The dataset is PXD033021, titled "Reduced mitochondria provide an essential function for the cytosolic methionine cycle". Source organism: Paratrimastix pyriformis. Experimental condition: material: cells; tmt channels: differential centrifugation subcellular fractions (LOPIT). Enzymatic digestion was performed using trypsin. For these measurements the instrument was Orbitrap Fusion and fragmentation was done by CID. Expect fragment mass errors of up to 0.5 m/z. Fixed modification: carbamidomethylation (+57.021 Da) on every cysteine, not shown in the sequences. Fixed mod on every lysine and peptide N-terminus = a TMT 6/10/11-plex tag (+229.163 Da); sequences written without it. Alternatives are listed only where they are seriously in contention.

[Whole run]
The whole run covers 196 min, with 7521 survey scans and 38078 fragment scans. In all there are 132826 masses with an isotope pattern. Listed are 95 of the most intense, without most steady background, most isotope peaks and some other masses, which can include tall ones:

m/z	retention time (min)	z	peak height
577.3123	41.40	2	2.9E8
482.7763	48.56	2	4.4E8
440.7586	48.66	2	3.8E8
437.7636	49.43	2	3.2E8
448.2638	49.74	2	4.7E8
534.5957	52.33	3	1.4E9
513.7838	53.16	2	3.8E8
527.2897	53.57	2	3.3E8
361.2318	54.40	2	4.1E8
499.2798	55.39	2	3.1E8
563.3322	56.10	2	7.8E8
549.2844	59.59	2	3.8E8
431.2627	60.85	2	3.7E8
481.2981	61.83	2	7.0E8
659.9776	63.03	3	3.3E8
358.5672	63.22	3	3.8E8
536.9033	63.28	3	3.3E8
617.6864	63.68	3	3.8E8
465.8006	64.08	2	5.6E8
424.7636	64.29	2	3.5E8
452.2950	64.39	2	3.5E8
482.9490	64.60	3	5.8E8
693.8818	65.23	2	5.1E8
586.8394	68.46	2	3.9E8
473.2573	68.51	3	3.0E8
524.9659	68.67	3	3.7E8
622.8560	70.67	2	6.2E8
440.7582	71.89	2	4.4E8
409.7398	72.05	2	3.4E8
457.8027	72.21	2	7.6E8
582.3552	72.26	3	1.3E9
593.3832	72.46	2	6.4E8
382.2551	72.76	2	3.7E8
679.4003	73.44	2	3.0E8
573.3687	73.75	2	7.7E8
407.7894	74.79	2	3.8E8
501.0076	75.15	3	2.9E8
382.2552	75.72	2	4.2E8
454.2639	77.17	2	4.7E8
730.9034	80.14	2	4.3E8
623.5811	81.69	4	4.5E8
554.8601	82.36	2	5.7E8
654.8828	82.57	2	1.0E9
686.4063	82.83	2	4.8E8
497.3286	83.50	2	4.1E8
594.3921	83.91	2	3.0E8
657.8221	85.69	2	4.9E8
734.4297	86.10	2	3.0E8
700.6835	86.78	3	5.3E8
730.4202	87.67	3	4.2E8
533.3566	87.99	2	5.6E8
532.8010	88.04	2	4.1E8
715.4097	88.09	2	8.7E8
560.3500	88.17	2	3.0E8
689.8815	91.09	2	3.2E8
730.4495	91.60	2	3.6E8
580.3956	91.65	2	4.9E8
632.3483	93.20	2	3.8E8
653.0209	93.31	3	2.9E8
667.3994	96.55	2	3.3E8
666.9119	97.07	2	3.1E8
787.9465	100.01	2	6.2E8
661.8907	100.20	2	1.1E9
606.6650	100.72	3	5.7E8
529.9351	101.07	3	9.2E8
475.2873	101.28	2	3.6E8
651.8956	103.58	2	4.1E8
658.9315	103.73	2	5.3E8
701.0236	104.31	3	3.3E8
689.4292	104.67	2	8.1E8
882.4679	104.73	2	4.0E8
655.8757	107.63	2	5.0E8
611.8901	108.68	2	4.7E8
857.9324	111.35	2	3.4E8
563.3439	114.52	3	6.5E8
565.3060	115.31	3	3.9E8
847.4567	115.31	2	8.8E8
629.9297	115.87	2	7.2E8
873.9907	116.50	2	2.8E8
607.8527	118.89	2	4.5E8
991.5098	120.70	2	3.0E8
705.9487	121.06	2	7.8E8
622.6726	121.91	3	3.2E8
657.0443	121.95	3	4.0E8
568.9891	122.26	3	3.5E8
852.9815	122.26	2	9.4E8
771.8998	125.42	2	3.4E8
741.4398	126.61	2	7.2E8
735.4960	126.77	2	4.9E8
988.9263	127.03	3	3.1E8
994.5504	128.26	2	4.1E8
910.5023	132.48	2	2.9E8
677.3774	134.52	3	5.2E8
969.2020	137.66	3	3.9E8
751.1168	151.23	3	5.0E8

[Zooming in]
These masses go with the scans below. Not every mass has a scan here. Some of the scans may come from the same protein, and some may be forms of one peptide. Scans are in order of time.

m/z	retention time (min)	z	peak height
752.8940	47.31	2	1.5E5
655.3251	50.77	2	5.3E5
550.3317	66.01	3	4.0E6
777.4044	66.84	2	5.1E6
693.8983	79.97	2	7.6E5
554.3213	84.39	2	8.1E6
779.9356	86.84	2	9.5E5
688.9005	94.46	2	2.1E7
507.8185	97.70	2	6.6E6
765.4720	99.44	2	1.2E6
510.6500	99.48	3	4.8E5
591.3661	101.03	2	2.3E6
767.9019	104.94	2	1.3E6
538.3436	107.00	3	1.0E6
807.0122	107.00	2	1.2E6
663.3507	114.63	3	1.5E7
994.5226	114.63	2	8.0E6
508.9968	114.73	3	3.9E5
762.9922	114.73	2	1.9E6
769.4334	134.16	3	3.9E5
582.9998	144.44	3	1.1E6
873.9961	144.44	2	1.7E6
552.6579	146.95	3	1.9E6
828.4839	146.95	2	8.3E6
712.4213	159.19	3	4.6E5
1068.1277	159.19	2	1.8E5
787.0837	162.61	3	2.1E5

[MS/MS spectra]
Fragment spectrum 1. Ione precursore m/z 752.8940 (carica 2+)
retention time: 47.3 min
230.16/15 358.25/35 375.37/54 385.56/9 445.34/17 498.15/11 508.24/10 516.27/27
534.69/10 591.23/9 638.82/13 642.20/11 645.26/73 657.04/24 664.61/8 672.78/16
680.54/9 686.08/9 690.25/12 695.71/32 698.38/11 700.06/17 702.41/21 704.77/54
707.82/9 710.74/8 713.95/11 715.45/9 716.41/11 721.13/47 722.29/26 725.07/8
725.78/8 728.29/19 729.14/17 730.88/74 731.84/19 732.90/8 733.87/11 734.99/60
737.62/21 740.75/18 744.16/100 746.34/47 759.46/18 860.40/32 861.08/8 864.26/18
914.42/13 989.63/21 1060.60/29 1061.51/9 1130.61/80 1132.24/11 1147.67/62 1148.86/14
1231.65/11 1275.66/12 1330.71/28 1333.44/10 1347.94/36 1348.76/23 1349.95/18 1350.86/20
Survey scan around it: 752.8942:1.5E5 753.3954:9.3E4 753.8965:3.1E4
Match: QSAETPATDTVR, 99%
Interpreted peaks: [(375.37, "y3"), (591.23, "y5"), (759.46, "y7"), (860.40, "y8"), (989.63, "y9"), (1060.60, "y10"), (1147.67, "y11"), (358.25, "b1"), (445.34, "b2"), (516.27, "b3"), (645.26, "b4"), (746.34, "b5"), (914.42, "b7"), (1130.61, "b9"), (1231.65, "b10"), (1330.71, "b11"), (728.29, "b5-H2O"), (744.16, "precursor-H2O 2+"), (1061.51, "y10 iso1"), (1148.86, "y11 iso1")]

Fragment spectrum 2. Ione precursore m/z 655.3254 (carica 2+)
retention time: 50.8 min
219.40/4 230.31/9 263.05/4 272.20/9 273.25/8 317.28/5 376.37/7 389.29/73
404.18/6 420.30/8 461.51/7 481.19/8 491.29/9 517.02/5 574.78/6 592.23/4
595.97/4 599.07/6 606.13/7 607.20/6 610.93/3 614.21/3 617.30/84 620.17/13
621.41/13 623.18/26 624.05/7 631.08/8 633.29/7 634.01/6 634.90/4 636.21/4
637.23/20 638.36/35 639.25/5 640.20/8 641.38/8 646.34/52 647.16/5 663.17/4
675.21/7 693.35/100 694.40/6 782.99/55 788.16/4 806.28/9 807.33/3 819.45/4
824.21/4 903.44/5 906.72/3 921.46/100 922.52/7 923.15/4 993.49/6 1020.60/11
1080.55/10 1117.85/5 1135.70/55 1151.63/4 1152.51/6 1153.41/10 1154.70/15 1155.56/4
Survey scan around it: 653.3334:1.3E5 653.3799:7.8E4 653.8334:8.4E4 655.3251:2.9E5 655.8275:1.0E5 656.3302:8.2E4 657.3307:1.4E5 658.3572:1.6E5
Match: SSSSDLDVDR, 99%
Interpreted peaks: [(389.29, "y3"), (617.30, "y5"), (819.45, "y7"), (993.49, "y9"), (317.28, "b1"), (404.18, "b2"), (491.29, "b3"), (693.35, "b5"), (806.28, "b6"), (921.46, "b7"), (1020.60, "b8"), (1135.70, "b9"), (272.20, "y2-H2O"), (675.21, "b5-H2O"), (903.44, "b7-H2O"), (376.37, "a2"), (646.34, "precursor-H2O 2+"), (694.40, "b5 iso1"), (807.33, "b6 iso1"), (922.52, "b7 iso1")]

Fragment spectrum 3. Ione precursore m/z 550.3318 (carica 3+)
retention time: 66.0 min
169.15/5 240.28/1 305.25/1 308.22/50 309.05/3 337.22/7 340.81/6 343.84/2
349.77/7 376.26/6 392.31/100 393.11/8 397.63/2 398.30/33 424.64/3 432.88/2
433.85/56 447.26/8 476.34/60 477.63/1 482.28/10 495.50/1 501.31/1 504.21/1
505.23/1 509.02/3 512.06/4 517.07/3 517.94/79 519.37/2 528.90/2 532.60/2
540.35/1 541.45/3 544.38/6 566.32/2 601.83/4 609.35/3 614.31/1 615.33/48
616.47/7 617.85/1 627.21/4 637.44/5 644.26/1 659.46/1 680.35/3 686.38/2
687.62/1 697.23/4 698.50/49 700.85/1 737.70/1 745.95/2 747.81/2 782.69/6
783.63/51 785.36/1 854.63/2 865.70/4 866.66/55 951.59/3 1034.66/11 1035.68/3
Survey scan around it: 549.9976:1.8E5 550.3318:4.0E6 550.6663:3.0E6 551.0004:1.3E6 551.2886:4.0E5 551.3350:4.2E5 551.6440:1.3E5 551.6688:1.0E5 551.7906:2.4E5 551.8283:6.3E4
Match: PAASAAAPPAAPAK, 60% or PAASAAAPAPAPAK, 10%
The order of two neighbouring residues is in doubt.
Interpreted peaks (first sequence): [(376.26, "y1"), (447.26, "y2"), (615.33, "y4"), (308.22, "y4 2+"), (686.38, "y5"), (783.63, "y6"), (392.31, "y6 2+"), (951.59, "y8"), (476.34, "y8 2+"), (512.06, "y9 2+"), (398.30, "b2"), (627.21, "b5"), (698.50, "b6"), (866.66, "b8"), (433.85, "b8 2+"), (482.28, "b9 2+"), (1034.66, "b10"), (517.94, "b10 2+"), (601.83, "b12 2+"), (637.44, "b13 2+"), (609.35, "b5-H2O"), (680.35, "b6-H2O"), (509.02, "b10-H2O 2+"), (616.47, "y4 iso1"), (1035.68, "b10 iso1")]

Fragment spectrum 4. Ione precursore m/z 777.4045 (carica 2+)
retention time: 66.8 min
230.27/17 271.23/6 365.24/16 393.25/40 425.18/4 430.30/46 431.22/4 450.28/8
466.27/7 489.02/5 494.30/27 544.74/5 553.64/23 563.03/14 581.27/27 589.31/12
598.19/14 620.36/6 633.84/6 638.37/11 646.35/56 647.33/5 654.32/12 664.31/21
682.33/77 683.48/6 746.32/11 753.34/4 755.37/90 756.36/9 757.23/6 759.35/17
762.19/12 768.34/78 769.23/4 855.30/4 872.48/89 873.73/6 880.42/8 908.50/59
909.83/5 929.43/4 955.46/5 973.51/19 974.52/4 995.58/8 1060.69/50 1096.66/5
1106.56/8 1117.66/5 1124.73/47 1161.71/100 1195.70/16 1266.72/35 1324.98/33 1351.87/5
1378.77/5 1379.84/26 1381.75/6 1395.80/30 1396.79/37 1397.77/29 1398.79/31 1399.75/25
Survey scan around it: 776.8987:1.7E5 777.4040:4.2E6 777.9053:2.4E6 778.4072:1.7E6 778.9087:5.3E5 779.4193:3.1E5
Match: YTSTPESEAALR, 99%
Interpreted peaks: [(430.30, "y4"), (646.35, "y6"), (872.48, "y8"), (973.51, "y9"), (1060.69, "y10"), (1161.71, "y11"), (393.25, "b1"), (494.30, "b2"), (682.33, "b4"), (908.50, "b6"), (995.58, "b7"), (1195.70, "b9"), (1266.72, "b10"), (1379.84, "b11"), (271.23, "y2-NH3"), (955.46, "y9-H2O"), (664.31, "b4-H2O"), (1106.56, "b8-H2O"), (365.24, "a1"), (466.27, "a2"), (654.32, "a4"), (581.27, "b3 or y11 2+"), (768.34, "precursor-H2O 2+"), (431.22, "y4 iso1"), (647.33, "y6 iso1"), (683.48, "b4 iso1"), (974.52, "y9 iso1")]

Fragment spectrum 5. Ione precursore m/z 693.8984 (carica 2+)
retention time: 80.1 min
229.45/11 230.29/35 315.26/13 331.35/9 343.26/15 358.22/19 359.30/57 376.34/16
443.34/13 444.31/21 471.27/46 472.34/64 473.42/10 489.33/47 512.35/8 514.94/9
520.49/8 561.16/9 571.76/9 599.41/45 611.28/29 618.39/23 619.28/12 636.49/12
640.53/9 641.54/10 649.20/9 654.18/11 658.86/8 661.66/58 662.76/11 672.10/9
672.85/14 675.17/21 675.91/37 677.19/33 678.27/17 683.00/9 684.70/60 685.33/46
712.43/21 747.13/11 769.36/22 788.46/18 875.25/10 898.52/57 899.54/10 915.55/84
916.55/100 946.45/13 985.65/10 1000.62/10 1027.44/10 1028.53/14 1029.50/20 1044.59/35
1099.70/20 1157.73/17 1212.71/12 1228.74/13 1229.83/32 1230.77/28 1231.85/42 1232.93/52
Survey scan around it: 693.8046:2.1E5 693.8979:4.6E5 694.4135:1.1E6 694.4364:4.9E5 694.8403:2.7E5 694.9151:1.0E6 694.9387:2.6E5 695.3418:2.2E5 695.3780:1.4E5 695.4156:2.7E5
Match: LQQLGESNLR, 99%
Interpreted peaks: [(489.33, "y4"), (618.39, "y5"), (788.46, "y7"), (916.55, "y8"), (1044.59, "y9"), (343.26, "b1"), (471.27, "b2"), (599.41, "b3"), (712.43, "b4"), (769.36, "b5"), (898.52, "b6"), (985.65, "b7"), (1099.70, "b8"), (1212.71, "b9"), (315.26, "a1"), (443.34, "a2"), (684.70, "precursor-H2O 2+"), (619.28, "y5 iso1"), (899.54, "b6 iso1")]

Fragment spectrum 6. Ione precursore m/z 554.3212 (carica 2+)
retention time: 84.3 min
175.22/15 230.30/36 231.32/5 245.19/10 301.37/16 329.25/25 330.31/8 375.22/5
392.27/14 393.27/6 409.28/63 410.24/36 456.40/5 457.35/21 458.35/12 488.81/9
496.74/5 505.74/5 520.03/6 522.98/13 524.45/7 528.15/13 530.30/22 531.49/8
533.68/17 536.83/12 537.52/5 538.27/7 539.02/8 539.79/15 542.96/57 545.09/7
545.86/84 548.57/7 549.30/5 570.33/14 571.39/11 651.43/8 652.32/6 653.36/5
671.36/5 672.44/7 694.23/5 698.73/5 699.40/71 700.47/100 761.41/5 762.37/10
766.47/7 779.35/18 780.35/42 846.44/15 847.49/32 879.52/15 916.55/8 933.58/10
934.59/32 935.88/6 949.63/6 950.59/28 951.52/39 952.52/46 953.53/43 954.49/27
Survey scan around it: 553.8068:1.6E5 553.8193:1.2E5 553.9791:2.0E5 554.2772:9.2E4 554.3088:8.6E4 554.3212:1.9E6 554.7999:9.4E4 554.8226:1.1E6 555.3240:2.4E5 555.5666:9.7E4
Match: VQLEFSR, 95%
Interpreted peaks: [(175.22, "y1"), (409.28, "y3"), (538.27, "y4"), (651.43, "y5"), (779.35, "y6"), (329.25, "b1"), (457.35, "b2"), (570.33, "b3"), (699.40, "b4"), (846.44, "b5"), (933.58, "b6"), (245.19, "y2-NH3"), (392.27, "y3-NH3"), (761.41, "y6-H2O"), (762.37, "y6-NH3"), (916.55, "b6-NH3"), (301.37, "a1")]

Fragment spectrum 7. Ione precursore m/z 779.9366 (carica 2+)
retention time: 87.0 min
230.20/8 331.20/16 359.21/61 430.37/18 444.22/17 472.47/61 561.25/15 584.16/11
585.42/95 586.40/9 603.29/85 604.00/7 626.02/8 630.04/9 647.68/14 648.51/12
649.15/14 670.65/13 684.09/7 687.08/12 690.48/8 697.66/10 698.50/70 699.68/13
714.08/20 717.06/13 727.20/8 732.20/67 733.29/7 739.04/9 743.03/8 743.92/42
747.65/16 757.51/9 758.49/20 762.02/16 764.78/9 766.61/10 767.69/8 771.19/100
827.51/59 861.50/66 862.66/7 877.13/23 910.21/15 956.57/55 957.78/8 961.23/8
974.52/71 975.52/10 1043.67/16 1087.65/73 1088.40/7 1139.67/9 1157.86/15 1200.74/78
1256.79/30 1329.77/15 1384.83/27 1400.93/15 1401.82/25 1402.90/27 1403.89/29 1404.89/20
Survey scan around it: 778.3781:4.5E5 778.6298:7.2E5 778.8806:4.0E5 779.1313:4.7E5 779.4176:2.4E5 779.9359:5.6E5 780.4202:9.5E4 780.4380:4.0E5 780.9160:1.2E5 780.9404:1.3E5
Match: EILIEESNVQR, 99%
Interpreted peaks: [(603.29, "y5"), (732.20, "y6"), (861.50, "y7"), (974.52, "y8"), (1087.65, "y9"), (1200.74, "y10"), (359.21, "b1"), (472.47, "b2"), (585.42, "b3"), (698.50, "b4"), (827.51, "b5"), (956.57, "b6"), (1043.67, "b7"), (1256.79, "b9"), (1384.83, "b10"), (1139.67, "b8-H2O"), (331.20, "a1"), (444.22, "a2"), (771.19, "precursor-H2O 2+"), (586.40, "b3 iso1"), (699.68, "b4 iso1"), (733.29, "y6 iso1"), (862.66, "y7 iso1"), (975.52, "y8 iso1")]

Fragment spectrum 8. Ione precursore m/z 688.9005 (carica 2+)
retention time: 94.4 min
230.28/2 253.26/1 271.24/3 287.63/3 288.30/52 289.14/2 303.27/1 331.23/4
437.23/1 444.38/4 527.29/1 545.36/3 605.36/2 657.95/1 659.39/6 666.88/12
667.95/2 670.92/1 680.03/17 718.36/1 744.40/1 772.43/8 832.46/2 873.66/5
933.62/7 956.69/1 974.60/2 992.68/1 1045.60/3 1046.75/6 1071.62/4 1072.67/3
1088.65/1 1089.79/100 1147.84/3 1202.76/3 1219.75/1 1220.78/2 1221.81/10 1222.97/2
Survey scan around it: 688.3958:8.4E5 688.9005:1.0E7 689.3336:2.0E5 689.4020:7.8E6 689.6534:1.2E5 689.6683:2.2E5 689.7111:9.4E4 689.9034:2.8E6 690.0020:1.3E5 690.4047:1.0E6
Match: TITNLTTDLR, 99%
Interpreted peaks: [(288.30, "y2"), (605.36, "y5"), (832.46, "y7"), (933.62, "y8"), (1046.75, "y9"), (331.23, "b1"), (444.38, "b2"), (545.36, "b3"), (659.39, "b4"), (772.43, "b5"), (873.66, "b6"), (974.60, "b7"), (1089.79, "b8"), (1202.76, "b9"), (271.24, "y2-NH3"), (1071.62, "b8-H2O"), (303.27, "a1"), (680.03, "precursor-H2O 2+")]

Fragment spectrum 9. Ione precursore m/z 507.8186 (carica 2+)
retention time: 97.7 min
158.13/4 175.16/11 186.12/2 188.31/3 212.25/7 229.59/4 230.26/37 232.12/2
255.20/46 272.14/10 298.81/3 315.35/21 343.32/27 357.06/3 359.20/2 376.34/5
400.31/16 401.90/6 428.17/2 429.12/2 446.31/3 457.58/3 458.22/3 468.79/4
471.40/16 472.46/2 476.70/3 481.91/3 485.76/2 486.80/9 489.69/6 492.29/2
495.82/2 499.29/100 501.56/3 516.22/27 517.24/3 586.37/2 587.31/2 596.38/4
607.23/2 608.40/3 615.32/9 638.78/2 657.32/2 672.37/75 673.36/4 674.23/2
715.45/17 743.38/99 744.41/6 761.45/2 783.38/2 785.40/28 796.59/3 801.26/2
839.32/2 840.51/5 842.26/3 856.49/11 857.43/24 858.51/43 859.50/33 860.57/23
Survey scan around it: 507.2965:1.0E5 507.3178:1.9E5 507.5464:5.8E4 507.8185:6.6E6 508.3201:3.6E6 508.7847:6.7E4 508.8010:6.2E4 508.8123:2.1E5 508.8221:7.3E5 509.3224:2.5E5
Match: IGVPFPR, 90%
Interpreted peaks: [(175.16, "y1"), (272.14, "y2"), (516.22, "y4"), (615.32, "y5"), (672.37, "y6"), (343.32, "b1"), (400.31, "b2"), (596.38, "b4"), (743.38, "b5"), (840.51, "b6"), (158.13, "y1-NH3"), (315.35, "a1"), (471.40, "a3"), (715.45, "a5"), (517.24, "y4 iso1"), (673.36, "y6 iso1"), (744.41, "b5 iso1")]

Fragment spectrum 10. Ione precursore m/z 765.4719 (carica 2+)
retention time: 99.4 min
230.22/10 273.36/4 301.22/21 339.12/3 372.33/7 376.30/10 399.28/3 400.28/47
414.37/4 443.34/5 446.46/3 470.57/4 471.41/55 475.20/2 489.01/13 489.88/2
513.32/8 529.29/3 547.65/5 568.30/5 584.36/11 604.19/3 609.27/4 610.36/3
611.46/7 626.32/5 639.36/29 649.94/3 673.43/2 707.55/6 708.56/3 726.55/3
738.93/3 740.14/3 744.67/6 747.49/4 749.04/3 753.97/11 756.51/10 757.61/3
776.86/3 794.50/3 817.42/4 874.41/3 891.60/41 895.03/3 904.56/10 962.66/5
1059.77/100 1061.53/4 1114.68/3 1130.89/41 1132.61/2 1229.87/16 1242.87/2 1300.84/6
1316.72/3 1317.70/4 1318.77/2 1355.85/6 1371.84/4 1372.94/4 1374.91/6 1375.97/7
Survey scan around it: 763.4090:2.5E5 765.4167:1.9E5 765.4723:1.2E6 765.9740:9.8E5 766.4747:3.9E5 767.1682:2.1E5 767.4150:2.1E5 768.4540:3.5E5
Match: AVAPAPPAPIQLR, 99%
Interpreted peaks: [(529.29, "y4"), (626.32, "y5"), (794.50, "y7"), (891.60, "y8"), (446.46, "y8 2+"), (962.66, "y9"), (1059.77, "y10"), (1130.89, "y11"), (1229.87, "y12"), (301.22, "b1"), (400.28, "b2"), (471.41, "b3"), (568.30, "b4"), (639.36, "b5"), (904.56, "b8"), (1114.68, "b10"), (1242.87, "b11"), (1355.85, "b12"), (399.28, "y3-NH3"), (273.36, "a1"), (372.33, "a2"), (443.34, "a3"), (611.46, "a5"), (756.51, "precursor-H2O 2+")]

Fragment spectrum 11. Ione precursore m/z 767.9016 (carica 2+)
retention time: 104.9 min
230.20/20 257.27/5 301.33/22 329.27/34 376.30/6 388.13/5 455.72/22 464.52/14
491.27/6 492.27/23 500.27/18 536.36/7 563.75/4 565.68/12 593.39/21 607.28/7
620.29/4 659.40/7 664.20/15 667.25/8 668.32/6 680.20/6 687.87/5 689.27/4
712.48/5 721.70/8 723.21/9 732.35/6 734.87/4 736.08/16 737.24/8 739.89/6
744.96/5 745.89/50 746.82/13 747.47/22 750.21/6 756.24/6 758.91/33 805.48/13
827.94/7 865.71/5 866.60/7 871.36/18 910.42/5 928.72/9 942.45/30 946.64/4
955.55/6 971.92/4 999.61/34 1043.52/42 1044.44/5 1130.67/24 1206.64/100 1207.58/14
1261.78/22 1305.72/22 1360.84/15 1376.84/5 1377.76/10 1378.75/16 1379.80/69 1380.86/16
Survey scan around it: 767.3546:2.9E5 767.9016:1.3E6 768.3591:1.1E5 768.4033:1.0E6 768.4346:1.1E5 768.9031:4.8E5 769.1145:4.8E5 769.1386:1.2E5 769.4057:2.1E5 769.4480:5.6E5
Match: VYTATYAMMVR, 99%
Interpreted peaks: [(536.36, "y4"), (607.28, "y5"), (871.36, "y7"), (942.45, "y8"), (1043.52, "y9"), (1206.64, "y10"), (329.27, "b1"), (492.27, "b2"), (593.39, "b3"), (664.20, "b4"), (928.72, "b6"), (999.61, "b7"), (1130.67, "b8"), (1261.78, "b9"), (1360.84, "b10"), (257.27, "y2-NH3"), (388.13, "y3-NH3"), (747.47, "b5-H2O"), (910.42, "b6-H2O"), (301.33, "a1"), (464.52, "a2"), (758.91, "precursor-H2O 2+"), (1044.44, "y9 iso1"), (1207.58, "y10 iso1")]

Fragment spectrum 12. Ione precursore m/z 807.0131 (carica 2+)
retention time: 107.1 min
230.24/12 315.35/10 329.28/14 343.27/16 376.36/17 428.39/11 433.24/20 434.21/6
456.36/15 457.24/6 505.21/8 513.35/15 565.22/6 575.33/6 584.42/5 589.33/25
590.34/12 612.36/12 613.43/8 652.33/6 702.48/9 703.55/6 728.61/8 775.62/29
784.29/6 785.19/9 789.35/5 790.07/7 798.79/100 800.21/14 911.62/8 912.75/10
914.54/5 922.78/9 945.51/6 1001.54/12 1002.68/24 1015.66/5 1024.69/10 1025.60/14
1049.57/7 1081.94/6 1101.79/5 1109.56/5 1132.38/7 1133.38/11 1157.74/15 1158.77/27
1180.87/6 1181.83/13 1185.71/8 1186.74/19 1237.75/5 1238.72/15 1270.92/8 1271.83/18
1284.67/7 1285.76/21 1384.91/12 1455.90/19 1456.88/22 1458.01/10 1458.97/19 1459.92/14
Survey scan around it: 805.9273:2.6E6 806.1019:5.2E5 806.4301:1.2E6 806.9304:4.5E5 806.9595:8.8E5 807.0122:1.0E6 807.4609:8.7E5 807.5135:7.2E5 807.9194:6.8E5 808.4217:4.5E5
Match: IIGVGNQIGVGK, 99%
Interpreted peaks: [(376.36, "y1"), (433.24, "y2"), (589.33, "y4"), (702.48, "y5"), (1001.54, "y8"), (1157.74, "y10"), (1270.92, "y11"), (343.27, "b1"), (456.36, "b2"), (513.35, "b3"), (612.36, "b4"), (911.62, "b7"), (1024.69, "b8"), (1180.87, "b10"), (1237.75, "b11"), (652.33, "b5-NH3"), (315.35, "a1"), (428.39, "a2"), (584.42, "a4"), (434.21, "y2 iso1"), (457.24, "b2 iso1"), (590.34, "y4 iso1")]

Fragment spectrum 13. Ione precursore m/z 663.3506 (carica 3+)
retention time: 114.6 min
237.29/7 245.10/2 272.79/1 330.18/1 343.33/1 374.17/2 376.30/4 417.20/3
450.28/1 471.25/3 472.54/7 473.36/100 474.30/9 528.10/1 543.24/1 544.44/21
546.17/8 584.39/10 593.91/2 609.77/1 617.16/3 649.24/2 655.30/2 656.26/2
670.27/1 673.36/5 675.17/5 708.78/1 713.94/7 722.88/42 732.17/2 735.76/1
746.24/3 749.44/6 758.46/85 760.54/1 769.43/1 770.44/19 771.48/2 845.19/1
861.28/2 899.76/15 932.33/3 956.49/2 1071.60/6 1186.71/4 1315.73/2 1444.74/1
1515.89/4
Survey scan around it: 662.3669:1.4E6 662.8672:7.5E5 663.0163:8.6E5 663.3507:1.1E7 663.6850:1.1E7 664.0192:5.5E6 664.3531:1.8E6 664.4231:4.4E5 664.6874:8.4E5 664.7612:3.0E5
Match: LQLWEGDDEEAPK, 99%
Interpreted peaks: [(376.30, "y1"), (473.36, "y2"), (237.29, "y2 2+"), (544.44, "y3"), (673.36, "y4"), (471.25, "b2"), (584.39, "b3"), (770.44, "b4"), (899.76, "b5"), (1071.60, "b7"), (1186.71, "b8"), (593.91, "b8 2+"), (1315.73, "b9"), (1444.74, "b10"), (722.88, "b10 2+"), (1515.89, "b11"), (758.46, "b11 2+"), (649.24, "b9-H2O 2+"), (713.94, "b10-H2O 2+"), (749.44, "b11-H2O 2+"), (474.30, "y2 iso1"), (771.48, "b4 iso1")]

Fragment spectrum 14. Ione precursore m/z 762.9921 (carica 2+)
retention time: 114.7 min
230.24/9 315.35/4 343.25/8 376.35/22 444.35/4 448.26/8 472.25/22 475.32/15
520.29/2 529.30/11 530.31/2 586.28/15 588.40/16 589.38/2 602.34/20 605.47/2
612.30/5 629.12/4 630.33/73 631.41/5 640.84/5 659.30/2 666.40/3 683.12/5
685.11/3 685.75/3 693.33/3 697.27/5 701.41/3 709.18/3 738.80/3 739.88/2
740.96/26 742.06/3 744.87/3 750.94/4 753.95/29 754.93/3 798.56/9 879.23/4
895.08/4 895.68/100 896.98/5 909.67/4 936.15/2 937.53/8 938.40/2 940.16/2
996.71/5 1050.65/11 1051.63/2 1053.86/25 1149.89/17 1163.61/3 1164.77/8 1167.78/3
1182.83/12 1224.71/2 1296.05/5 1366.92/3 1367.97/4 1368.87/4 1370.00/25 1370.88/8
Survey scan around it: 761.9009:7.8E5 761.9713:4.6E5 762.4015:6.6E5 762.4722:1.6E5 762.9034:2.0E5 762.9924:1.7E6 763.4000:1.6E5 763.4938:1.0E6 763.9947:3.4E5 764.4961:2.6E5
Match: LEGTPPILVK, 99%
Interpreted peaks: [(376.35, "y1"), (475.32, "y2"), (588.40, "y3"), (701.41, "y4"), (798.56, "y5"), (895.68, "y6"), (448.26, "y6 2+"), (996.71, "y7"), (1053.86, "y8"), (1182.83, "y9"), (343.25, "b1"), (472.25, "b2"), (529.30, "b3"), (630.33, "b4"), (937.53, "b7"), (1050.65, "b8"), (1149.89, "b9"), (1164.77, "y9-H2O"), (612.30, "b4-H2O"), (315.35, "a1"), (444.35, "a2"), (602.34, "a4"), (753.95, "precursor-H2O 2+"), (530.31, "b3 iso1"), (589.38, "y3 iso1"), (631.41, "b4 iso1"), (938.40, "b7 iso1"), (1051.63, "b8 iso1")]

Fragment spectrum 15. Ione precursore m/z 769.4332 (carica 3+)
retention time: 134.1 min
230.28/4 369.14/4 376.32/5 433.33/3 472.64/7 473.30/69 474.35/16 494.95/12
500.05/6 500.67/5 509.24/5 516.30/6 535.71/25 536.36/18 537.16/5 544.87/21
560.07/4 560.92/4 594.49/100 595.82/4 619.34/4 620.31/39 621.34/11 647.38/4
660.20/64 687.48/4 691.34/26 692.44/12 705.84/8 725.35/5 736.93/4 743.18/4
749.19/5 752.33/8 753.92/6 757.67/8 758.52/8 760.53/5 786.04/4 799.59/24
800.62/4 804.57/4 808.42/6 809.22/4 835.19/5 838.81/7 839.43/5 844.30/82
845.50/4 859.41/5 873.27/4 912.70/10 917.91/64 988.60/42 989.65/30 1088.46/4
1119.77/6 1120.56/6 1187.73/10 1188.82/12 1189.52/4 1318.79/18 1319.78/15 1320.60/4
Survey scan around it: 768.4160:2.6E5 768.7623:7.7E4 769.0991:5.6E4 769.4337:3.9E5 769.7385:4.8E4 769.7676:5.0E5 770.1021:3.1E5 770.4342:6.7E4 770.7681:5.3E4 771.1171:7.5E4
Match: VDATATAGTAVMPSLAFPK, 99%
Interpreted peaks: [(376.32, "y1"), (473.30, "y2"), (620.31, "y3"), (691.34, "y4"), (804.57, "y5"), (988.60, "y7"), (494.95, "y7 2+"), (1119.77, "y8"), (859.41, "b7"), (509.24, "b9 2+"), (1088.46, "b10"), (544.87, "b10 2+"), (1187.73, "b11"), (594.49, "b11 2+"), (1318.79, "b12"), (660.20, "b12 2+"), (752.33, "b14 2+"), (808.42, "b15 2+"), (844.30, "b16 2+"), (917.91, "b17 2+"), (535.71, "b10-H2O 2+"), (799.59, "b15-H2O 2+"), (474.35, "y2 iso1"), (621.34, "y3 iso1"), (692.44, "y4 iso1"), (1319.78, "b12 iso1")]

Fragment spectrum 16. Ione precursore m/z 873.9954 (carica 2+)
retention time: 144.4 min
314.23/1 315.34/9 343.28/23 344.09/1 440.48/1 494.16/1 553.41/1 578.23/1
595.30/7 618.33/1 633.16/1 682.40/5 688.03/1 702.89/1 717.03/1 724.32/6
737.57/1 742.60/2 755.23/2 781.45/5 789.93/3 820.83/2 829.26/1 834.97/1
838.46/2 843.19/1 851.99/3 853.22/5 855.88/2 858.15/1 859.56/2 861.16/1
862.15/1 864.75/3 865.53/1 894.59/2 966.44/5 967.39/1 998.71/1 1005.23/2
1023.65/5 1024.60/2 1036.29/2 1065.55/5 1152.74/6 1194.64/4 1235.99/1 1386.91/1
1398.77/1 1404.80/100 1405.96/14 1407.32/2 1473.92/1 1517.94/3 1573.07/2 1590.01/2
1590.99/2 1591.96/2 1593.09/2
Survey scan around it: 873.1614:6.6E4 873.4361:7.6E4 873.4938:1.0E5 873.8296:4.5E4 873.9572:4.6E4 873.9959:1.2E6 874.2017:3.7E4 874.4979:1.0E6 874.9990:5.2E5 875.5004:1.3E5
Match: IPLEVLEETYGVR, 99%
Interpreted peaks: [(595.30, "y5"), (724.32, "y6"), (966.44, "y8"), (1065.55, "y9"), (1194.64, "y10"), (1404.80, "y12"), (343.28, "b1"), (682.40, "b4"), (781.45, "b5"), (894.59, "b6"), (1023.65, "b7"), (1152.74, "b8"), (315.34, "a1"), (967.39, "y8 iso1"), (1024.60, "b7 iso1"), (1405.96, "y12 iso1")]

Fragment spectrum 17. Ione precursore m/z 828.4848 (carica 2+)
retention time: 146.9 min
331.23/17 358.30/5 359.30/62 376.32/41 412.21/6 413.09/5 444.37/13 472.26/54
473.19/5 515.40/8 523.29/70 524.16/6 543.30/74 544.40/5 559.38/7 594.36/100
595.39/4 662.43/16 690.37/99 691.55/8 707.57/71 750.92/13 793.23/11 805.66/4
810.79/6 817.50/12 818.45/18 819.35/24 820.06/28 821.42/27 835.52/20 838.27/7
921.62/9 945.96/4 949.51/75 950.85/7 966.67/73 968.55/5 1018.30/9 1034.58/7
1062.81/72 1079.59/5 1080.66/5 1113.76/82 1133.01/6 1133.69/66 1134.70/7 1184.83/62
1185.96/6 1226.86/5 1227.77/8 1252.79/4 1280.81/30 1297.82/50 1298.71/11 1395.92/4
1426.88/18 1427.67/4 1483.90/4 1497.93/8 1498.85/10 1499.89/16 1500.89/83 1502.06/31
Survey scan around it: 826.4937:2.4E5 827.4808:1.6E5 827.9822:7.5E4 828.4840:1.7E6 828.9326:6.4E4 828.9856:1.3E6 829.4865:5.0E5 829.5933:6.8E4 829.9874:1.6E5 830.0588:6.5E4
Match: ELAFMQLAFK, 99%
Interpreted peaks: [(376.32, "y1"), (523.29, "y2"), (594.36, "y3"), (707.57, "y4"), (835.52, "y5"), (966.67, "y6"), (1113.76, "y7"), (1184.83, "y8"), (1297.82, "y9"), (359.30, "b1"), (472.26, "b2"), (543.30, "b3"), (690.37, "b4"), (821.42, "b5"), (949.51, "b6"), (1062.81, "b7"), (1133.69, "b8"), (1280.81, "b9"), (358.30, "y1-H2O"), (817.50, "y5-H2O"), (818.45, "y5-NH3"), (331.23, "a1"), (444.37, "a2"), (515.40, "a3"), (662.43, "a4"), (921.62, "a6"), (1034.58, "a7"), (1252.79, "a9"), (819.35, "precursor-H2O 2+"), (473.19, "b2 iso1"), (524.16, "y2 iso1"), (544.40, "b3 iso1"), (595.39, "y3 iso1"), (691.55, "b4 iso1"), (1134.70, "b8 iso1"), (1185.96, "y8 iso1"), (1298.71, "y9 iso1")]

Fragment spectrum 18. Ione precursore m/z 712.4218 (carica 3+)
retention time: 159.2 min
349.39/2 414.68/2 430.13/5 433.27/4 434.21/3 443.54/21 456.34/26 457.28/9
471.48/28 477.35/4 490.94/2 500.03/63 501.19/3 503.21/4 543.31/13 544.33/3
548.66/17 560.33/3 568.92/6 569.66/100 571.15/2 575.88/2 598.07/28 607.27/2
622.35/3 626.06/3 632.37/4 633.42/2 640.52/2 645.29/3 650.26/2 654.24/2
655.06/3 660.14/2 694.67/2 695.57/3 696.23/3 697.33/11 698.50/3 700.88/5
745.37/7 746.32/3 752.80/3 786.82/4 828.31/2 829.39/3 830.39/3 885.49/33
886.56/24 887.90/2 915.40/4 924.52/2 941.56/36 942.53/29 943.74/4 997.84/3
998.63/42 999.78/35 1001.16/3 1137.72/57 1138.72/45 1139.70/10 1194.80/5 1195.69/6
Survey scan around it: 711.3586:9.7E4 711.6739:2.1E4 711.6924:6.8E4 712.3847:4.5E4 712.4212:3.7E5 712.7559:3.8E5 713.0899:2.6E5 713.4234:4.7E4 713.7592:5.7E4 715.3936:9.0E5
Match: LIPSGMGLPVPVIETINR, 99%
Interpreted peaks: [(503.21, "y4"), (632.37, "y5"), (745.37, "y6"), (941.56, "y8"), (471.48, "y8 2+"), (1137.72, "y10"), (569.66, "y10 2+"), (626.06, "y11 2+"), (456.34, "b2"), (640.52, "b4"), (697.33, "b5"), (885.49, "b7"), (443.54, "b7 2+"), (998.63, "b8"), (500.03, "b8 2+"), (548.66, "b9 2+"), (1194.80, "b10"), (598.07, "b10 2+"), (924.52, "y8-NH3"), (457.28, "b2 iso1"), (633.42, "y5 iso1"), (698.50, "b5 iso1"), (746.32, "y6 iso1"), (1138.72, "y10 iso1")]

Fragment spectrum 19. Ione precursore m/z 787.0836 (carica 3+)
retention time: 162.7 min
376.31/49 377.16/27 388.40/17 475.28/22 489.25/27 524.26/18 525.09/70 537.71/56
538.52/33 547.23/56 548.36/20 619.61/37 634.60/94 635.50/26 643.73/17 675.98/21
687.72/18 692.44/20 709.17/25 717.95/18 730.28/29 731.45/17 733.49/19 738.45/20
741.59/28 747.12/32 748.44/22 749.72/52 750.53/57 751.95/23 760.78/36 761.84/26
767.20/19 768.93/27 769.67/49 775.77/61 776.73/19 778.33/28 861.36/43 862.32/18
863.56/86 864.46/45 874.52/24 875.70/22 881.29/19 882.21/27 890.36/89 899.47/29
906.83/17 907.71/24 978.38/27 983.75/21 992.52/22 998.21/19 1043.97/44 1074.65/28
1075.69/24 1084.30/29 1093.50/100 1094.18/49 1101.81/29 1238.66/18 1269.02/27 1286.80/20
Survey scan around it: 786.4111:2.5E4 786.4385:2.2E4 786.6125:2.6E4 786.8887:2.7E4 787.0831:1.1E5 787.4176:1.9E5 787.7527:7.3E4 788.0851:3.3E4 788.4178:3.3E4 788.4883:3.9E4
Match: FTPVSEIAYNFNLSCLVR, 90%
Interpreted peaks: [(547.23, "y4"), (747.12, "y6"), (861.36, "y7"), (643.73, "y10 2+"), (890.36, "b6"), (1074.65, "b8"), (619.61, "b9 2+"), (749.72, "b11 2+"), (863.56, "b13 2+"), (906.83, "b14 2+"), (1043.97, "b16 2+"), (1093.50, "b17 2+"), (730.28, "y6-NH3"), (548.36, "y4 iso1"), (731.45, "y6-NH3 iso1"), (862.32, "y7 iso1"), (1075.69, "b8 iso1")]

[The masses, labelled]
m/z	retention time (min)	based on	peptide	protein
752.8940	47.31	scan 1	QSAETPATDTVR	PH domain-containing protein (A0ABQ8UVQ2)
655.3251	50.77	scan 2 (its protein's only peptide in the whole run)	SSSSDLDVDR	Uncharacterized protein (A0ABQ8UKU3) (rests on one peptide)
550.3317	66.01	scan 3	PAASAAAPPAAPAK (uncertain)	-
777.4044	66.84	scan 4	YTSTPESEAALR	PH domain-containing protein (A0ABQ8UVQ2)
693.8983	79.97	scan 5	LQQLGESNLR	PH domain-containing protein (A0ABQ8UVQ2)
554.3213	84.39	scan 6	VQLEFSR	PH domain-containing protein (A0ABQ8UVQ2)
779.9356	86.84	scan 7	EILIEESNVQR	Serine/threonine-protein phosphatase (A0ABQ8UBW1)
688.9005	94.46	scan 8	TITNLTTDLR	26S proteasome non-ATPase regulatory subunit 6 (A0ABQ8UVM7)
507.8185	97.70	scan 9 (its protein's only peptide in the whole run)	IGVPFPR	Maintenance of ploidy protein mob1 (A0ABQ8UF37) (rests on one peptide)
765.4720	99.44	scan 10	AVAPAPPAPIQLR	Hydrocephalus-inducing protein (A0ABQ8UX09)
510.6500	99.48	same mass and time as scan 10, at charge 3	AVAPAPPAPIQLR	Hydrocephalus-inducing protein (A0ABQ8UX09)
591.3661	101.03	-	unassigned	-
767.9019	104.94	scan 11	VYTATYAMMVR	26S proteasome non-ATPase regulatory subunit 6 (A0ABQ8UVM7)
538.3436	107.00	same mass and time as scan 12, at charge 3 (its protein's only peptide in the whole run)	IIGVGNQIGVGK	non-specific serine/threonine protein kinase (A0ABQ8UMF5) (rests on one peptide)
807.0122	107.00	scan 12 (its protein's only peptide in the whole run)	IIGVGNQIGVGK	non-specific serine/threonine protein kinase (A0ABQ8UMF5) (rests on one peptide)
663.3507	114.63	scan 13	LQLWEGDDEEAPK	26S proteasome non-ATPase regulatory subunit 6 (A0ABQ8UVM7)
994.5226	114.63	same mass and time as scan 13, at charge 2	LQLWEGDDEEAPK	26S proteasome non-ATPase regulatory subunit 6 (A0ABQ8UVM7)
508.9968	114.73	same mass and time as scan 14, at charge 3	LEGTPPILVK	26S proteasome non-ATPase regulatory subunit 6 (A0ABQ8UVM7)
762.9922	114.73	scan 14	LEGTPPILVK	26S proteasome non-ATPase regulatory subunit 6 (A0ABQ8UVM7)
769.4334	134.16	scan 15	VDATATAGTAVMPSLAFPK	Hydrocephalus-inducing protein (A0ABQ8UX09)
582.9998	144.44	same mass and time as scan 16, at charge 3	IPLEVLEETYGVR	GTPase LSG1-2 (A0ABQ8UIU6)
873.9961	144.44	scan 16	IPLEVLEETYGVR	GTPase LSG1-2 (A0ABQ8UIU6)
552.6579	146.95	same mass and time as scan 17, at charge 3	ELAFMQLAFK	26S proteasome non-ATPase regulatory subunit 6 (A0ABQ8UVM7)
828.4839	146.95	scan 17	ELAFMQLAFK	26S proteasome non-ATPase regulatory subunit 6 (A0ABQ8UVM7)
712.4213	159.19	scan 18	LIPSGMGLPVPVIETINR	PH domain-containing protein (A0ABQ8UVQ2)
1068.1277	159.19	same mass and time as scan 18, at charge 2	LIPSGMGLPVPVIETINR	PH domain-containing protein (A0ABQ8UVQ2)
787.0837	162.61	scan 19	FTPVSEIAYNFNLSCLVR	Hydrocephalus-inducing protein (A0ABQ8UX09)

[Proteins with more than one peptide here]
- Scans 1, 4, 5, 6 and 18: 5 peptides of PH domain-containing protein (PAPYR_1382, A0ABQ8UVQ2). These scans cover residues 118-135, 146-152, 217-238 and 368-379 of its 556 residues.
- Scans 8, 11, 13, 14 and 17: 5 peptides of 26S proteasome non-ATPase regulatory subunit 6 (PAPYR_412, A0ABQ8UVM7). These scans cover residues 65-74, 125-134, 212-224, 279-288 and 320-330 of its 525 residues.
- Scans 10, 15 and 19: 3 peptides of Hydrocephalus-inducing protein (PAPYR_1595, A0ABQ8UX09). These scans cover residues 569-587, 1426-1443 and 2328-2340 of its 2640 residues.